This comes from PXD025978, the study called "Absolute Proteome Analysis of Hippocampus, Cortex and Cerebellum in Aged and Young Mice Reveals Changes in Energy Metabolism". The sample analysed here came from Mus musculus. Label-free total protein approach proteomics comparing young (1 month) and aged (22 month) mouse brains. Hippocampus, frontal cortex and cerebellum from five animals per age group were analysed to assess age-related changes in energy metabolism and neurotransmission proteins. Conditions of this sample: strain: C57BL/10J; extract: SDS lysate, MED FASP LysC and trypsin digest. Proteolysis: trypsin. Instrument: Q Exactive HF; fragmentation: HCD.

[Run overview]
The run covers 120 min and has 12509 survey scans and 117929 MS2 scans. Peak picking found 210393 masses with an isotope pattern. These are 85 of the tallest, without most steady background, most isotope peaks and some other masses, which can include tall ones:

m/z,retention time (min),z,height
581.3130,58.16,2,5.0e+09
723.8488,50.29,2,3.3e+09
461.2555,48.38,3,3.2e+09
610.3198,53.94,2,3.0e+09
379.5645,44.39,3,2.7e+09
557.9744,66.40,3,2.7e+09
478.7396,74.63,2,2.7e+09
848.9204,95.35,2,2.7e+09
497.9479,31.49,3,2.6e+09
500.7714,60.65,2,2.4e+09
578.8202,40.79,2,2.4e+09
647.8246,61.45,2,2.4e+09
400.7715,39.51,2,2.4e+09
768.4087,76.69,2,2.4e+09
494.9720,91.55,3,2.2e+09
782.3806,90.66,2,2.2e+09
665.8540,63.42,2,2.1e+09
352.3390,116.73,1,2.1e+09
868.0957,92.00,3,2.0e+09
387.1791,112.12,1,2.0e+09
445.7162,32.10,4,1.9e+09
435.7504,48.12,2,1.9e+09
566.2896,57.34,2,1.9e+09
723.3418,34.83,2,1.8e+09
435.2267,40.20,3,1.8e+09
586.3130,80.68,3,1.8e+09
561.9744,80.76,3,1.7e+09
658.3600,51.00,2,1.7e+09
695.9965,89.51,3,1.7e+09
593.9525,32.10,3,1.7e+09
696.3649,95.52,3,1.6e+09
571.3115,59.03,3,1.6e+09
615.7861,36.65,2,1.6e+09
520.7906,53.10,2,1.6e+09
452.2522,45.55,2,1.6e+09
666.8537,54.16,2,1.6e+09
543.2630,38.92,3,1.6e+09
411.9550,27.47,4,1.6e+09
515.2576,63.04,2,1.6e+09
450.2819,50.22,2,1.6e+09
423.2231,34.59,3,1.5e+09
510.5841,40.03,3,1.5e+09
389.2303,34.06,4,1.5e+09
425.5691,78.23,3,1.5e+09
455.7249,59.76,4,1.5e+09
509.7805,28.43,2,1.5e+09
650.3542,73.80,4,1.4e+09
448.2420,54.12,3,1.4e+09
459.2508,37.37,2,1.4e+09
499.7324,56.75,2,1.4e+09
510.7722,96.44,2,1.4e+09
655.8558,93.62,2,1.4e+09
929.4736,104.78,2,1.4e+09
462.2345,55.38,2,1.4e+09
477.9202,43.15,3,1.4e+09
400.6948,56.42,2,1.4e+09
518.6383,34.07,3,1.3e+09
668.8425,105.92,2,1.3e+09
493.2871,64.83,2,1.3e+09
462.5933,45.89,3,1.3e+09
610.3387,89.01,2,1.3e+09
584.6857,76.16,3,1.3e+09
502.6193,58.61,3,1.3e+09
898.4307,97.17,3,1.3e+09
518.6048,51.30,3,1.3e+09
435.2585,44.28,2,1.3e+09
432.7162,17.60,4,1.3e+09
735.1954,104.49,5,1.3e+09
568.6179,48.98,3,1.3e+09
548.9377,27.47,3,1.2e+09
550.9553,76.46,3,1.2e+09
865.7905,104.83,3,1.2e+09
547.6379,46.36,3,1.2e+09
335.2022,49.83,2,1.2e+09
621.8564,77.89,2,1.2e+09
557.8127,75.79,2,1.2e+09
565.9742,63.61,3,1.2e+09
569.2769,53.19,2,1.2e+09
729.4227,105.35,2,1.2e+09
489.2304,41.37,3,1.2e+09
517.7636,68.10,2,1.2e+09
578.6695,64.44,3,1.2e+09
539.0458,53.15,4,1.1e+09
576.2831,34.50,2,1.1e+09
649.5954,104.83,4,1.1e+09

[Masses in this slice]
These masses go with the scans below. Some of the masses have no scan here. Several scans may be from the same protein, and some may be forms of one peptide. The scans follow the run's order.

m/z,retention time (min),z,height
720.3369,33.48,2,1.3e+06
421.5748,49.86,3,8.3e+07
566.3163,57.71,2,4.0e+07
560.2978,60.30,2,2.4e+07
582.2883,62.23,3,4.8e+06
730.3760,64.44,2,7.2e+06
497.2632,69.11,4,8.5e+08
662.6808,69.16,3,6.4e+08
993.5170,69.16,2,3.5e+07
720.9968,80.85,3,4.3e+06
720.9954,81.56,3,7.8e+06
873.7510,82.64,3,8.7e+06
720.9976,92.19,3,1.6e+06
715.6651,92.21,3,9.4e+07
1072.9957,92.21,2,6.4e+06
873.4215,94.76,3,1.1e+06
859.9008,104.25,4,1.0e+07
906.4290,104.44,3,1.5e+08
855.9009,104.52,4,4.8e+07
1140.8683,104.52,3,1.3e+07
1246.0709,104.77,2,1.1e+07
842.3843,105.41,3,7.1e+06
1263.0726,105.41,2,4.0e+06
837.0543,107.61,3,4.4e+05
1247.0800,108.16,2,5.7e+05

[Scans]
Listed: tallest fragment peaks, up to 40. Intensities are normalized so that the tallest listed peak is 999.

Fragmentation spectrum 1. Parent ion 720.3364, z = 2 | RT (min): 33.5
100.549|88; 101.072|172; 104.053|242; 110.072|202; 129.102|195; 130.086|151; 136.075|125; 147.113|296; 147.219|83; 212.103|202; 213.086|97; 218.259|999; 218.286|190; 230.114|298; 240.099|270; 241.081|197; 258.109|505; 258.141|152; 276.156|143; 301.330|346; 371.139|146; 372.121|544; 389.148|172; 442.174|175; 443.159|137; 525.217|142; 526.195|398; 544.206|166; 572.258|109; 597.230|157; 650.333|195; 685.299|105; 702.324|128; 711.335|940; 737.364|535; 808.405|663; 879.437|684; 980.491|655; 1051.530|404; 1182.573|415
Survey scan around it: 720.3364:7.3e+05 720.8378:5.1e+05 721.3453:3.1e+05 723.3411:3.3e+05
Peptide call: QEMATAASSSSLEK (prob. 0.99)
Protein: Actin, cytoplasmic 1 (Actb, P60710) (or a close relative)
Peak assignments: p-H2O²⁺ (711.335), y9 (879.437), y8 (808.405), y10 (980.491), b3-NH3 (372.121), y7 (737.364), b2 (258.109), y12 (1182.573), y11 (1051.530), a2 (230.114), y1 (147.113), b2-H2O (240.099), imm. M (104.053), b2-NH3 (241.081), y1-H2O (129.102), y6 (650.333), b4-H2O (442.174), a1 (101.072), b3 (389.148), b5-NH3 (544.206), y2-H2O (258.141), y1-NH3 (130.086), b3-H2O (371.139), y2 (276.156), b4-NH3 (443.159), b7-H2O (685.299)

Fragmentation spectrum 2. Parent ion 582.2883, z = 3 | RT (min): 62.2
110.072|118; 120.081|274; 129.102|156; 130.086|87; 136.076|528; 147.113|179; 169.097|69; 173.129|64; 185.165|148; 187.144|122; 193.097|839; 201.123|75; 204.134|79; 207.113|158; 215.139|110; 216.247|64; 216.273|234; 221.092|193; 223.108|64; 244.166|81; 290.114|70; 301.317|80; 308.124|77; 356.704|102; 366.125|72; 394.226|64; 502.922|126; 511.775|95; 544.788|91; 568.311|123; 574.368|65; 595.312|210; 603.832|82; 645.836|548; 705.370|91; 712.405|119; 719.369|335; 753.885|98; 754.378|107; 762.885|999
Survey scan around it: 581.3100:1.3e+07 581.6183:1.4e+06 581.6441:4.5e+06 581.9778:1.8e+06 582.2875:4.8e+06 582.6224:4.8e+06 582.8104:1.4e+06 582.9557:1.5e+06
Peptide call: GYSFTTTAEREIVRD (prob. 0.90)
Protein: Actin, cytoplasmic 1 (Actb, P60710) (or a close relative)
Peak assignments: y13²⁺ (762.885), a2 (193.097), y11²⁺ (645.836), imm. Y (136.076), y12²⁺ (719.369), imm. F (120.081), y10²⁺ (595.312), b2 (221.092), y13-NH3²⁺ (754.378), y13-H2O²⁺ (753.885), y9²⁺ (544.788), b3 (308.124), b3-H2O (290.114), y6²⁺ (394.226)

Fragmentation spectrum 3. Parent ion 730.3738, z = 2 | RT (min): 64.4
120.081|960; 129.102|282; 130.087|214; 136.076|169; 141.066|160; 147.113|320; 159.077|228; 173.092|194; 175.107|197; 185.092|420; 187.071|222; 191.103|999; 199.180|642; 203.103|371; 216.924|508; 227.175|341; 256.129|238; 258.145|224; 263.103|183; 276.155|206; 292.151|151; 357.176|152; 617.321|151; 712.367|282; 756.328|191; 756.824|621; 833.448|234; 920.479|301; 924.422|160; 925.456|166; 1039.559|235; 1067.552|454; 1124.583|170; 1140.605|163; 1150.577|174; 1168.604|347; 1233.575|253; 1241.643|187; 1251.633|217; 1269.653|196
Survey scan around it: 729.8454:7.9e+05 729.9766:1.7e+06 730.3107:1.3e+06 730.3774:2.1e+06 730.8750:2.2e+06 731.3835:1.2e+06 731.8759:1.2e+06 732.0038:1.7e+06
Peptide call: ILTERGYSFTTTA (prob. 0.99)
Protein: Actin, cytoplasmic 1 (Actb, P60710) (or a close relative)
Peak assignments: y2 (191.103), imm. F (120.081), a2 (199.180), b9 (1067.552), internal TT-H2O (185.092), internal TT (203.103), b10 (1168.604), b2 (227.175), b8 (920.479), y11 (1233.575), a9 (1039.559), b7 (833.448), b11-H2O (1251.633), internal TT-CO (175.107), b11 (1269.653), y2-H2O (173.092), imm. Y (136.076), a10 (1140.605), y3 (292.151)

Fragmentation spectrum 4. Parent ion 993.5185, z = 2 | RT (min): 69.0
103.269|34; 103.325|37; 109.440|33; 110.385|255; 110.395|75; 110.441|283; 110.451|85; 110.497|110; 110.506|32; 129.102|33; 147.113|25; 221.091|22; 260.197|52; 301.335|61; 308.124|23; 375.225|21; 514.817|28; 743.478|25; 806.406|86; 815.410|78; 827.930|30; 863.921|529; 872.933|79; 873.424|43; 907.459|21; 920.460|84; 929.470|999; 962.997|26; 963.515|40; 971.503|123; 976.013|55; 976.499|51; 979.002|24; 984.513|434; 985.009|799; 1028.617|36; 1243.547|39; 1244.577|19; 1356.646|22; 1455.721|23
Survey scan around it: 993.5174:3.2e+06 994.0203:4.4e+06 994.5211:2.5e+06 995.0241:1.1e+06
Against scan 2, this peptide measures about 241.18 Da heavier. The peaks in common include that scan's b2 and b3. Shifted by that mass, divided by the ion's charge: that scan's y6²⁺ to 514.817 (y8²⁺ here).
Peptide call: GYSFTTTAEREIVRDIK (prob. 0.99)
Protein: Actin, cytoplasmic 1 (Actb, P60710) (or a close relative)
Peak assignments: p-NH3²⁺ (985.009), b15²⁺ (863.921), p-H2O²⁺ (984.513), b14²⁺ (806.406), b16²⁺ (920.460), y2 (260.197), b11 (1243.547), y8 (1028.617), y1-H2O (129.102), y8²⁺ (514.817), y6 (743.478), y1 (147.113), b13 (1455.721), b3 (308.124), b12 (1356.646), b2 (221.091), y3 (375.225)

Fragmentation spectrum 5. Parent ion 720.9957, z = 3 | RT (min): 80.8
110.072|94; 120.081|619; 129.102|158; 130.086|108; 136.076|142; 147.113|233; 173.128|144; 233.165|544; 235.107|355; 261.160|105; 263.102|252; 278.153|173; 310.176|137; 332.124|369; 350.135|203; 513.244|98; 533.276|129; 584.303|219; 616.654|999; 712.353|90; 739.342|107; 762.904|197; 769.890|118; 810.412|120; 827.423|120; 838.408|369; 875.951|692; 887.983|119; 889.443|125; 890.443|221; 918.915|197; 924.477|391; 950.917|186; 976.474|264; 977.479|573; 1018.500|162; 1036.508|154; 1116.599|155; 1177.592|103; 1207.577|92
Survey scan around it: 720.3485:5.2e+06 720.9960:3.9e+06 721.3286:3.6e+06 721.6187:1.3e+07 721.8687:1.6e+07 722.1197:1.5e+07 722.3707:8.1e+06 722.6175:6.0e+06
Peptide call: FLGM[Oxidation]ESCGIHETTFNSIMK (prob. 0.60)
Protein: Actin, cytoplasmic 1 (Actb, P60710) (or a close relative), if the peptide is right
Peak assignments: imm. F (120.081), a2 (233.165), y1 (147.113), y17-CH4SO²⁺ (918.915), y17²⁺ (950.917), y2 (278.153), y1-H2O (129.102), y1-NH3 (130.086), b2 (261.160), imm. H (110.072), y10 (1207.577)

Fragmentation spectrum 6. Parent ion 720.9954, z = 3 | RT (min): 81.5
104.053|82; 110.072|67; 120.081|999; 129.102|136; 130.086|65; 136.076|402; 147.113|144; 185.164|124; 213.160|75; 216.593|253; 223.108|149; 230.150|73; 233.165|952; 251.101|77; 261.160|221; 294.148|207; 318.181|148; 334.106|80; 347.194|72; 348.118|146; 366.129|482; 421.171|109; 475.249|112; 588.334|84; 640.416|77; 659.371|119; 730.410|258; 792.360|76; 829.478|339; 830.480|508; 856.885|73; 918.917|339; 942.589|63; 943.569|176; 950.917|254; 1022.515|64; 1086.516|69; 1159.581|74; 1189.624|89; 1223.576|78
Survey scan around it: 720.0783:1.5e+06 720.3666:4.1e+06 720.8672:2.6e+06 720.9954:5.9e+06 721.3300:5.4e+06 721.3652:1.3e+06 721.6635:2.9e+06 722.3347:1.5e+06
Peptide call: FLGMESCGIHETTFNSIM[Oxidation]K (prob. 0.90)
Protein: Actin, cytoplasmic 1 (Actb, P60710) (or a close relative)
Peak assignments: imm. F (120.081), a2 (233.165), y17-CH4SO²⁺ (918.917), y17²⁺ (950.917), b2 (261.160), y2 (294.148), b3 (318.181), y1 (147.113), y1-H2O (129.102), imm. M (104.053), y10 (1223.576), y14²⁺ (792.360), y10-CH4SO (1159.581), y2-CH4SO (230.150), y15²⁺ (856.885), y9 (1086.516), imm. H (110.072), y1-NH3 (130.086), y9-CH4SO (1022.515)

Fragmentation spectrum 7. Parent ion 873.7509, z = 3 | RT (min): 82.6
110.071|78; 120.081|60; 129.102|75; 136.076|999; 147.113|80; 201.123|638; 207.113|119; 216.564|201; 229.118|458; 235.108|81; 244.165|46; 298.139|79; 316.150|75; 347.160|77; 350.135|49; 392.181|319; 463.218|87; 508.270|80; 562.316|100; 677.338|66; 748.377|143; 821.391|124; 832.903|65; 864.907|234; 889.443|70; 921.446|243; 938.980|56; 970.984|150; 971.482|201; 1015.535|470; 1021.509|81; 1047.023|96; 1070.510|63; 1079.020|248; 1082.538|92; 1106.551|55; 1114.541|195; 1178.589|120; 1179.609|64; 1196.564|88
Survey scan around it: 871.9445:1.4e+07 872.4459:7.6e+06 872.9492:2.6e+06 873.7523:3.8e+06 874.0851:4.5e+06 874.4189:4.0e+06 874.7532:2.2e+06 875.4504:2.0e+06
Peptide call: DLYAN[Deamidated]TVLSGGTTM[Oxidation]YPGIADRMQK (prob. 0.50) or DLYAN[Deamidated]TVLSGGTTM[Oxidation]YPGLADRMQK (prob. 0.50)
I/L variants: identical fragment masses.
Protein: Actin, cytoplasmic 1 (Actb, P60710) (or a close relative)
Peak assignments for the first candidate: imm. Y (136.076), a2 (201.123), y9 (1015.535), b2 (229.118), b3 (392.181), y20²⁺ (1079.020), y17²⁺ (921.446), y16²⁺ (864.907), y18²⁺ 13C (971.482), y21²⁺ (1114.541), y18²⁺ (970.984), y6 (748.377), y15²⁺ (821.391), y10 (1178.589), internal YA-CO (207.113), y4 (562.316), y20-CH4SO²⁺ (1047.023), y21-CH4SO²⁺ (1082.538), b4 (463.218), internal YA (235.108), y19²⁺ (1021.509), y1 (147.113), y9²⁺ (508.270), internal N[Deamidated]TV-H2O (298.139), y1-H2O (129.102), internal N[Deamidated]TV (316.150), y17-CH4SO²⁺ (889.443), y5 (677.338), y16-CH4SO²⁺ (832.903), y20-NH3²⁺ (1070.510), y18-CH4SO²⁺ (938.980), internal YAN[Deamidated] (350.135)

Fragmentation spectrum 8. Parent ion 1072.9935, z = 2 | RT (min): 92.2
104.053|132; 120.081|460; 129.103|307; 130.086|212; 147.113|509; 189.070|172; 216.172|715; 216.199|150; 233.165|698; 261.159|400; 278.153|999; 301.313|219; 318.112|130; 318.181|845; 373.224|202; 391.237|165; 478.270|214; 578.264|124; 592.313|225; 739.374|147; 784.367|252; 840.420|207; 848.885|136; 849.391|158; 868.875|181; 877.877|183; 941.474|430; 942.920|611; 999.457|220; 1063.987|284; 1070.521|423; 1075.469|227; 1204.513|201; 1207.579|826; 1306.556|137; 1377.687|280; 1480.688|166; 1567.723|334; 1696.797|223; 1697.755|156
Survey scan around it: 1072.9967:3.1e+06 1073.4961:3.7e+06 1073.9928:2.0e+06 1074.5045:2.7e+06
Relative to scan 6, the neutral mass is about 15.99 Da lighter. Shared peaks include that scan's b2, b3 and y1. Moved by the same mass, divided by the ion's charge: scan 6's y2 to 278.153, y9 to 1070.521, y10 to 1207.579, y14²⁺ to 784.367, y15²⁺ to 848.885.
Peptide call: FLGMESCGIHETTFNSIMK (prob. 0.99)
Protein: Actin, cytoplasmic 1 (Actb, P60710) (or a close relative)
Peak assignments: y2 (278.153), b3 (318.181), y10 (1207.579), a2 (233.165), y17²⁺ (942.920), y1 (147.113), imm. F (120.081), y8 (941.474), y9 (1070.521), b2 (261.159), y14 (1567.723), y1-H2O (129.103), p-H2O²⁺ (1063.987), y12 (1377.687), y14²⁺ (784.367), b10 (1075.469), y5 (592.313), y18²⁺ (999.457), y4 (478.270), y1-NH3 (130.086), y7 (840.420), y3-H2O (373.224), b11 (1204.513), b16²⁺ (877.877), b16-H2O²⁺ (868.875), internal GM (189.070), y13 (1480.688), y3 (391.237), y15²⁺ 13C (849.391), y6 (739.374), y15²⁺ (848.885), imm. M (104.053), internal GME (318.112), b5 (578.264)

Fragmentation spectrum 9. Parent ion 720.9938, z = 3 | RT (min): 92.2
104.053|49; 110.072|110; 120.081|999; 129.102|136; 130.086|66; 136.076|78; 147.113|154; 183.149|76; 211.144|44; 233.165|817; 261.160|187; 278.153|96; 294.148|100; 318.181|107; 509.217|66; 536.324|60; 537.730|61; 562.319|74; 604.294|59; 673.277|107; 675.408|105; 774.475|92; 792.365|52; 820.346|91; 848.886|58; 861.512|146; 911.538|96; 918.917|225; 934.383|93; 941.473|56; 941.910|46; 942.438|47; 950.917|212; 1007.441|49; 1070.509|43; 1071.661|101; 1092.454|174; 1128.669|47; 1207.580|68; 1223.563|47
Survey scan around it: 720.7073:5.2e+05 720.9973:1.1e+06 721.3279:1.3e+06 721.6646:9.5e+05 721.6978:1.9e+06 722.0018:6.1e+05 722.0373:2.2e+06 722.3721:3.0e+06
The same precursor as scan 6, but 11 min later. A modification may sit on another residue here, which would move the fragments between the two sites. The peaks in common include that scan's b2, b3, y1 and y17²⁺.
Peptide call: FLGM[Oxidation]ESCGIHETTFNSIMK (prob. 0.98)
Protein: Actin, cytoplasmic 1 (Actb, P60710) (or a close relative)
Peak assignments: imm. F (120.081), a2 (233.165), y17-CH4SO²⁺ (918.917), y17²⁺ (950.917), b2 (261.160), y1 (147.113), y1-H2O (129.102), imm. H (110.072), b3 (318.181), y2 (278.153), y10 (1207.580), y1-NH3 (130.086), y10²⁺ (604.294), y15²⁺ (848.886), y8 (941.473), imm. M (104.053), y17-H2O²⁺ (941.910), y9 (1070.509)

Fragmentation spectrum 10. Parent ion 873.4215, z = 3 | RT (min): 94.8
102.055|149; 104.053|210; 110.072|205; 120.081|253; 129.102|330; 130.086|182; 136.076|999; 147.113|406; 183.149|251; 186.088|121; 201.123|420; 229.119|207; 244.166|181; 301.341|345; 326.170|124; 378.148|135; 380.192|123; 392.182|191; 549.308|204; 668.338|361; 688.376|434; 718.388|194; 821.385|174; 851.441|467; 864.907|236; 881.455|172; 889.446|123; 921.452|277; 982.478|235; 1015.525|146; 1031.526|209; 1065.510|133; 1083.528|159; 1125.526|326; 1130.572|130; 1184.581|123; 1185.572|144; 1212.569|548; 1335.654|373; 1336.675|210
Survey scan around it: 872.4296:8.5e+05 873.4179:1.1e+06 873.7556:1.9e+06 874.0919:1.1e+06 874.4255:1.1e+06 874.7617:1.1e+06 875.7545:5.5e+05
Peptide call: DLYANTVLSGGTTM[Oxidation]YPGIADRMQK (prob. 0.55) or DLYANTVLSGGTTMYPGIADRM[Oxidation]QK (prob. 0.15) or DLYANTVLSGGTTMYPGLADRM[Oxidation]QK (prob. 0.15)
Protein: Actin, cytoplasmic 1 (Actb, P60710) (or a close relative)
Peak assignments for the first candidate: imm. Y (136.076), a2 (201.123), y1 (147.113), y1-H2O (129.102), y17²⁺ (921.452), y16²⁺ (864.907), imm. M (104.053), b2 (229.119), b3 (392.182), y1-NH3 (130.086), y15²⁺ (821.385), y17-CH4SO²⁺ (889.446)

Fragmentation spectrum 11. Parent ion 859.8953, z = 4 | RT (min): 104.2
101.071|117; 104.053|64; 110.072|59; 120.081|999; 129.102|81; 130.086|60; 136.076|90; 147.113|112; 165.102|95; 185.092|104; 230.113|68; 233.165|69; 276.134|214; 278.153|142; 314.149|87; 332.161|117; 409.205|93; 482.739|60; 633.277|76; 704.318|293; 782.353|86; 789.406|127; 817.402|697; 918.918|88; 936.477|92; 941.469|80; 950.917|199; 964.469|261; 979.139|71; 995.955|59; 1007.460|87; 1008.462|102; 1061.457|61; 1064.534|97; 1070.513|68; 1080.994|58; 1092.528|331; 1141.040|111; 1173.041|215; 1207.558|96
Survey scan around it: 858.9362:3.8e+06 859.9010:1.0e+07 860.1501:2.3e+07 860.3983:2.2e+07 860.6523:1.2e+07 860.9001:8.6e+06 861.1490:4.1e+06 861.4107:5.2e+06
Against scan 9, the neutral mass is about 1275.59 Da heavier. Shared peaks include scan 9's y1, y2, y8, y9 and y17²⁺.
Peptide call: FRCPEALFQPSFLGM[Oxidation]ESCGIHETTFNSIMK (prob. 0.90)
Protein: Actin, cytoplasmic 1 (Actb, P60710) (or a close relative)
Peak assignments: imm. F (120.081), b7 (817.402), b9 (1092.528), b6 (704.318), b8 (964.469), y21²⁺ (1173.041), internal FQ (276.134), y17²⁺ (950.917), y2 (278.153), a7 (789.406), internal PSF (332.161), imm. Q (101.071), y1 (147.113), y21-CH4SO²⁺ (1141.040), internal PS (185.092), a9 (1064.534), b7²⁺ (409.205), a8 (936.477), y17-CH4SO²⁺ (918.918), y18²⁺ (1007.460), internal PSF-H2O (314.149), y21³⁺ (782.353), y1-H2O (129.102), y8 (941.469), b5 (633.277), y9 (1070.513), imm. M (104.053), y1-NH3 (130.086), b8²⁺ (482.739), imm. H (110.072), y19²⁺ (1080.994)

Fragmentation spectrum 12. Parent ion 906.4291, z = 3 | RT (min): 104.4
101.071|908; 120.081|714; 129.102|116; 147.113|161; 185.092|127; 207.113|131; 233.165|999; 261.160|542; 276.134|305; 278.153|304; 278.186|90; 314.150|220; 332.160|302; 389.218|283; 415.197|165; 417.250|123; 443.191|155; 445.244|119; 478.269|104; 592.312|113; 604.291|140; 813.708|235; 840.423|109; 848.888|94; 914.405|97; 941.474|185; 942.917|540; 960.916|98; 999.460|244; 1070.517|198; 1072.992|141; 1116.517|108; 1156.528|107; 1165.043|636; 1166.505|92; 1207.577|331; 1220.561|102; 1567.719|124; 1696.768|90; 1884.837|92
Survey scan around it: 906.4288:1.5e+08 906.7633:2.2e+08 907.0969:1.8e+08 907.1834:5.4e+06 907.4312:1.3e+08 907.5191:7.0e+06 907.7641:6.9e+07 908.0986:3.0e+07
Against scan 8, this peptide measures about 572.29 Da heavier. The peaks in common include scan 8's y7, y8, y9, y10, y14, y15²⁺, y17²⁺ and y18²⁺.
Peptide call: LFQPSFLGMESCGIHETTFNSIMK (prob. 0.99)
Protein: Actin, cytoplasmic 1 (Actb, P60710) (or a close relative)
Peak assignments: a2 (233.165), imm. Q (101.071), imm. F (120.081), y21²⁺ (1165.043), b2 (261.160), y17²⁺ (942.917), y10 (1207.577), internal FQ (276.134), y2 (278.153), internal PSF (332.160), b3 (389.218), y18²⁺ (999.460), internal PSF-H2O (314.150), y9 (1070.517), y8 (941.474), y1 (147.113), y19²⁺ (1072.992), y10²⁺ (604.291), internal PS (185.092), y14 (1567.719), internal PSFL (445.244), y1-H2O (129.102), y5 (592.312), y7 (840.423), y20²⁺ (1116.517), y21-NH3²⁺ (1156.528), y4 (478.269), b22²⁺ (1220.561), y16²⁺ (914.405), y15²⁺ (848.888), y17 (1884.837), y15 (1696.768)

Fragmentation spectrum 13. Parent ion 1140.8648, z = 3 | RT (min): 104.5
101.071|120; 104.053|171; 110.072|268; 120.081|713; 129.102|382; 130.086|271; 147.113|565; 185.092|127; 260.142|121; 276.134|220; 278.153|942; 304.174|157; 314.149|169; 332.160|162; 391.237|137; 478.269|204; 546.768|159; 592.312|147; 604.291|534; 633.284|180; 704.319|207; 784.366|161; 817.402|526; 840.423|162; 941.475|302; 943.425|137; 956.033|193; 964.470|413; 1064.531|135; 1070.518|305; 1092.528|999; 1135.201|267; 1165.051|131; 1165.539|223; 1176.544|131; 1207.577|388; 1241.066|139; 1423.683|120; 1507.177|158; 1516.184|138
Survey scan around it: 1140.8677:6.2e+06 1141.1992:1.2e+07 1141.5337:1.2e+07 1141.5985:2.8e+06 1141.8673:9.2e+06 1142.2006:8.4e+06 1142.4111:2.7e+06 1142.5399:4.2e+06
Compared with scan 11, the neutral mass is about 15.98 Da lighter. Recurring here: that scan's b6, b7, b8, b9, y1, y2, y8 and y9.
Peptide call: FRCPEALFQPSFLGMESCGIHETTFNSIMK (prob. 0.99)
Protein: Actin, cytoplasmic 1 (Actb, P60710) (or a close relative)
Peak assignments: b9 (1092.528), y2 (278.153), imm. F (120.081), y1 (147.113), y10²⁺ (604.291), b7 (817.402), b8 (964.470), y10 (1207.577), y1-H2O (129.102), y9 (1070.518), y8 (941.475), y1-NH3 (130.086), imm. H (110.072), p-NH3³⁺ (1135.201), internal FQ (276.134), b6 (704.319), y4 (478.269), b5 (633.284), imm. M (104.053), internal PSF-H2O (314.149), y7 (840.423), internal PSF (332.160), y14²⁺ (784.366), b9²⁺ (546.768), b27-NH3²⁺ (1507.177), b2 (304.174), y5 (592.312), y3 (391.237), a9 (1064.531), internal PS (185.092), y2-H2O (260.142), imm. Q (101.071), b12 (1423.683)

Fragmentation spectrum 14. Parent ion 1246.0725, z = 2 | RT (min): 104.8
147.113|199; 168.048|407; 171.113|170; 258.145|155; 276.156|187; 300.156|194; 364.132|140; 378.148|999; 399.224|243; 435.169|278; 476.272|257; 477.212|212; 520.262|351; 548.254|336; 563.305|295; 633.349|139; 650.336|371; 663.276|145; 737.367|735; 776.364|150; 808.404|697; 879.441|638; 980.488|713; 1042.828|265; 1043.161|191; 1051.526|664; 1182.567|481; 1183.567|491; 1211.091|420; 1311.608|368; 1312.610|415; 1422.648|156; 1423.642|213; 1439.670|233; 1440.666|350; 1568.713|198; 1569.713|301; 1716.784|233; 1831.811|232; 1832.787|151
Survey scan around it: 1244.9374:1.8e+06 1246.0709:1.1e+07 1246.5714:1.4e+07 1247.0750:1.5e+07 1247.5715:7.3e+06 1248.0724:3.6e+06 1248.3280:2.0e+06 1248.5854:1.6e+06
Peptide call: LCYVALD[Dehydrated]FEQEM[Oxidation]ATAASSSSLEK (prob. 0.20) or LCYVALDFEQE[Dehydrated]M[Oxidation]ATAASSSSLEK (prob. 0.10) or LCYVALDFE[Dehydrated]QEM[Oxidation]ATAASSSSLEK (prob. 0.10)
The site of the modification is ambiguous.
Protein: Actin, cytoplasmic 1 (Actb, P60710) (or a close relative), if the peptide is right
Peak assignments for the first candidate: y7 (737.367), y10 (980.488), y8 (808.404), y11 (1051.526), y9 (879.441), y6 (650.336), y5 (563.305), y4 (476.272), y1 (147.113), y2 (276.156), y2-H2O (258.145)

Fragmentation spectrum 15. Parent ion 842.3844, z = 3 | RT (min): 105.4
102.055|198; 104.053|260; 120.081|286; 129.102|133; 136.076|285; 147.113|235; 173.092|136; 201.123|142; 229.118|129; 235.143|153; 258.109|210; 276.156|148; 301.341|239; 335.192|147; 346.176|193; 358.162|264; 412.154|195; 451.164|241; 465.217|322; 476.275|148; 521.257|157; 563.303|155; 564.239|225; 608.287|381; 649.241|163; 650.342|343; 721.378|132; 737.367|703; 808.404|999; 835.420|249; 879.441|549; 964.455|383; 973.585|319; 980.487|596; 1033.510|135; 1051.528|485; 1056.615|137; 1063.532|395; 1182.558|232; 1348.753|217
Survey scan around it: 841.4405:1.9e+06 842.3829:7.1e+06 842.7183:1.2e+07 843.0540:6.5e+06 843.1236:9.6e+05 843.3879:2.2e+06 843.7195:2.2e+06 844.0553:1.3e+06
Against scan 1, this peptide measures about 1085.47 Da heavier. The peaks in common include that scan's y1, y2, y7, y8, y9, y10, y11 and y12.
Peptide call: LC[Dioxidation]YVALDFEQEMATAASSSSLEK (prob. 0.85)
Protein: Actin, cytoplasmic 1 (Actb, P60710) (or a close relative)
Peak assignments: y8 (808.404), y7 (737.367), y10 (980.487), y9 (879.441), y11 (1051.528), imm. F (120.081), imm. Y (136.076), imm. M (104.053), y1 (147.113), y12 (1182.558), internal EQ (258.109), imm. E (102.055), b3 (412.154), y5 (563.303), y2 (276.156), y4 (476.275), internal SL (201.123), internal AT (173.092), y11-H2O (1033.510), y1-H2O (129.102), internal LD (229.118)

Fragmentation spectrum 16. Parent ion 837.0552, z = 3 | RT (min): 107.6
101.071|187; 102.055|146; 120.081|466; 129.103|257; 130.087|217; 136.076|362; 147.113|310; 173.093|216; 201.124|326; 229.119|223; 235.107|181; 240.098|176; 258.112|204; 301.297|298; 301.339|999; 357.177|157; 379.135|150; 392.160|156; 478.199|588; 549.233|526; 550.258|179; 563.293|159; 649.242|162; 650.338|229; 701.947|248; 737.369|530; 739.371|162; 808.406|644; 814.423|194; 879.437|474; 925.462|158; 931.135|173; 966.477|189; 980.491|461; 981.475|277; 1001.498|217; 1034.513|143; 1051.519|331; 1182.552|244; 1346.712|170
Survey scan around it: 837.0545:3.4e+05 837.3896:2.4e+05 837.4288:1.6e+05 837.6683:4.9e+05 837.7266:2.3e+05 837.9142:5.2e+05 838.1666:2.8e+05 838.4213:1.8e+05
Against scan 15, the neutral mass is about 15.99 Da lighter. Shared peaks include scan 15's y1, y7, y8, y9, y10 and y11.
Peptide call: LCYVALDFEQEM[Oxidation]ATAASSSSLEK (prob. 0.90)
Protein: Actin, cytoplasmic 1 (Actb, P60710) (or a close relative)
Peak assignments: y8 (808.406), y7 (737.369), y9 (879.437), imm. F (120.081), y10 (980.491), imm. Y (136.076), y11 (1051.519), internal SL (201.124), y1 (147.113), y1-H2O (129.103), b10 (1182.552), y6 (650.338), internal LD (229.119), y1-NH3 (130.087), internal AT (173.093), imm. Q (101.071), imm. E (102.055)

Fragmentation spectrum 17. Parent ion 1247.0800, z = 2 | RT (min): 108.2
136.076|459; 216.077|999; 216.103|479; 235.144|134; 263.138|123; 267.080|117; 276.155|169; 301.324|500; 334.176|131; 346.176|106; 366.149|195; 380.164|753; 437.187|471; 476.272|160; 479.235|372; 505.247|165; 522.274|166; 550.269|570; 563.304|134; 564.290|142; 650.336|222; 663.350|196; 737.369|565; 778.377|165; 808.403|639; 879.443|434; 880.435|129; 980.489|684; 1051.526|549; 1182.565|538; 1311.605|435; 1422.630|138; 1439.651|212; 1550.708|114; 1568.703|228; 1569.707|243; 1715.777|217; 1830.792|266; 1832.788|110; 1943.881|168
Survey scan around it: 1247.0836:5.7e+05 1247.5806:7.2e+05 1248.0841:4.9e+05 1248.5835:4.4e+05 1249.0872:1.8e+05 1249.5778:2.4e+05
Relative to scan 16, the neutral mass is about 16.00 Da lighter. The peaks in common include that scan's b10, y6, y7, y8, y9, y10 and y11.
Peptide call: LCYVALDFEQEMATAASSSSLEK (prob. 0.99)
Protein: Actin, cytoplasmic 1 (Actb, P60710) (or a close relative)
Peak assignments: b3 (380.164), y10 (980.489), y8 (808.403), b5 (550.269), y7 (737.369), y11 (1051.526), b10 (1182.565), internal CYVA (437.187), imm. Y (136.076), b11 (1311.605), y9 (879.443), b4 (479.235), y17 (1830.792), y15 13C (1569.707), y15 (1568.703), y6 (650.336), y16 (1715.777), y14 (1439.651), b6 (663.350), internal CYV (366.149), y2 (276.155), y18 (1943.881), a5 (522.274), b7 (778.377), y4 (476.272), y14-NH3 (1422.630), y5 (563.304), internal YV-CO (235.144), internal YVA (334.176), internal YV (263.138), internal CY (267.080), y15-H2O (1550.708)

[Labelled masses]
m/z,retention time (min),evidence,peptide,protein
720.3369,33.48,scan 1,QEMATAASSSSLEK,Actb (or a close relative)
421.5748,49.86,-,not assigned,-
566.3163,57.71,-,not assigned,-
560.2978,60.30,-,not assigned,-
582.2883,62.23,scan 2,GYSFTTTAEREIVRD,Actb (or a close relative)
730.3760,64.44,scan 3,ILTERGYSFTTTA,Actb (or a close relative)
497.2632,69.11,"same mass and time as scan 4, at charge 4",GYSFTTTAEREIVRDIK,Actb (or a close relative)
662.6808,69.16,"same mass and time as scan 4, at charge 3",GYSFTTTAEREIVRDIK,Actb (or a close relative)
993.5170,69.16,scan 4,GYSFTTTAEREIVRDIK,Actb (or a close relative)
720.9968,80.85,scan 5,FLGM[Oxidation]ESCGIHETTFNSIMK (uncertain),"Actb (or a close relative), if the peptide is right"
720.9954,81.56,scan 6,FLGMESCGIHETTFNSIM[Oxidation]K,Actb (or a close relative)
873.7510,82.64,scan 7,DLYAN[Deamidated]TVLSGGTTM[Oxidation]YPGIADRMQK (I or L uncertain),Actb (or a close relative)
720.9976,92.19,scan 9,FLGM[Oxidation]ESCGIHETTFNSIMK,Actb (or a close relative)
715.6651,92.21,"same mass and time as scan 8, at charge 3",FLGMESCGIHETTFNSIMK,Actb (or a close relative)
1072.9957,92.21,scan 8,FLGMESCGIHETTFNSIMK,Actb (or a close relative)
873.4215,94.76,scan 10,DLYANTVLSGGTTM[Oxidation]YPGIADRMQK (site uncertain),Actb (or a close relative)
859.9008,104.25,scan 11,FRCPEALFQPSFLGM[Oxidation]ESCGIHETTFNSIMK,Actb (or a close relative)
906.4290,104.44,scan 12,LFQPSFLGMESCGIHETTFNSIMK,Actb (or a close relative)
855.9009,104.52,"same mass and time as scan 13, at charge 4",FRCPEALFQPSFLGMESCGIHETTFNSIMK,Actb (or a close relative)
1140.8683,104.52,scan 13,FRCPEALFQPSFLGMESCGIHETTFNSIMK,Actb (or a close relative)
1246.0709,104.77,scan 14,LCYVALD[Dehydrated]FEQEM[Oxidation]ATAASSSSLEK (only a guess),"Actb (or a close relative), if the peptide is right"
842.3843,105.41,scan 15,LC[Dioxidation]YVALDFEQEMATAASSSSLEK,Actb (or a close relative)
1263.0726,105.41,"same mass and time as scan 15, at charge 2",LC[Dioxidation]YVALDFEQEMATAASSSSLEK,Actb (or a close relative)
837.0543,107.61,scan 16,LCYVALDFEQEM[Oxidation]ATAASSSSLEK,Actb (or a close relative)
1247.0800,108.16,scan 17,LCYVALDFEQEMATAASSSSLEK,Actb (or a close relative)

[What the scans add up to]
- Scans 1, 2, 3, 4, 6, 7, 8, 9, 10, 11, 12, 13, 15, 16 and 17: 9 peptides of Actin, cytoplasmic 1 (Actb, P60710). These scans cover residues 192-213, 216-238, 255-284 and 292-315 of its 375 residues. Each could also come from a close relative. Scans 5 and 14 may belong here too.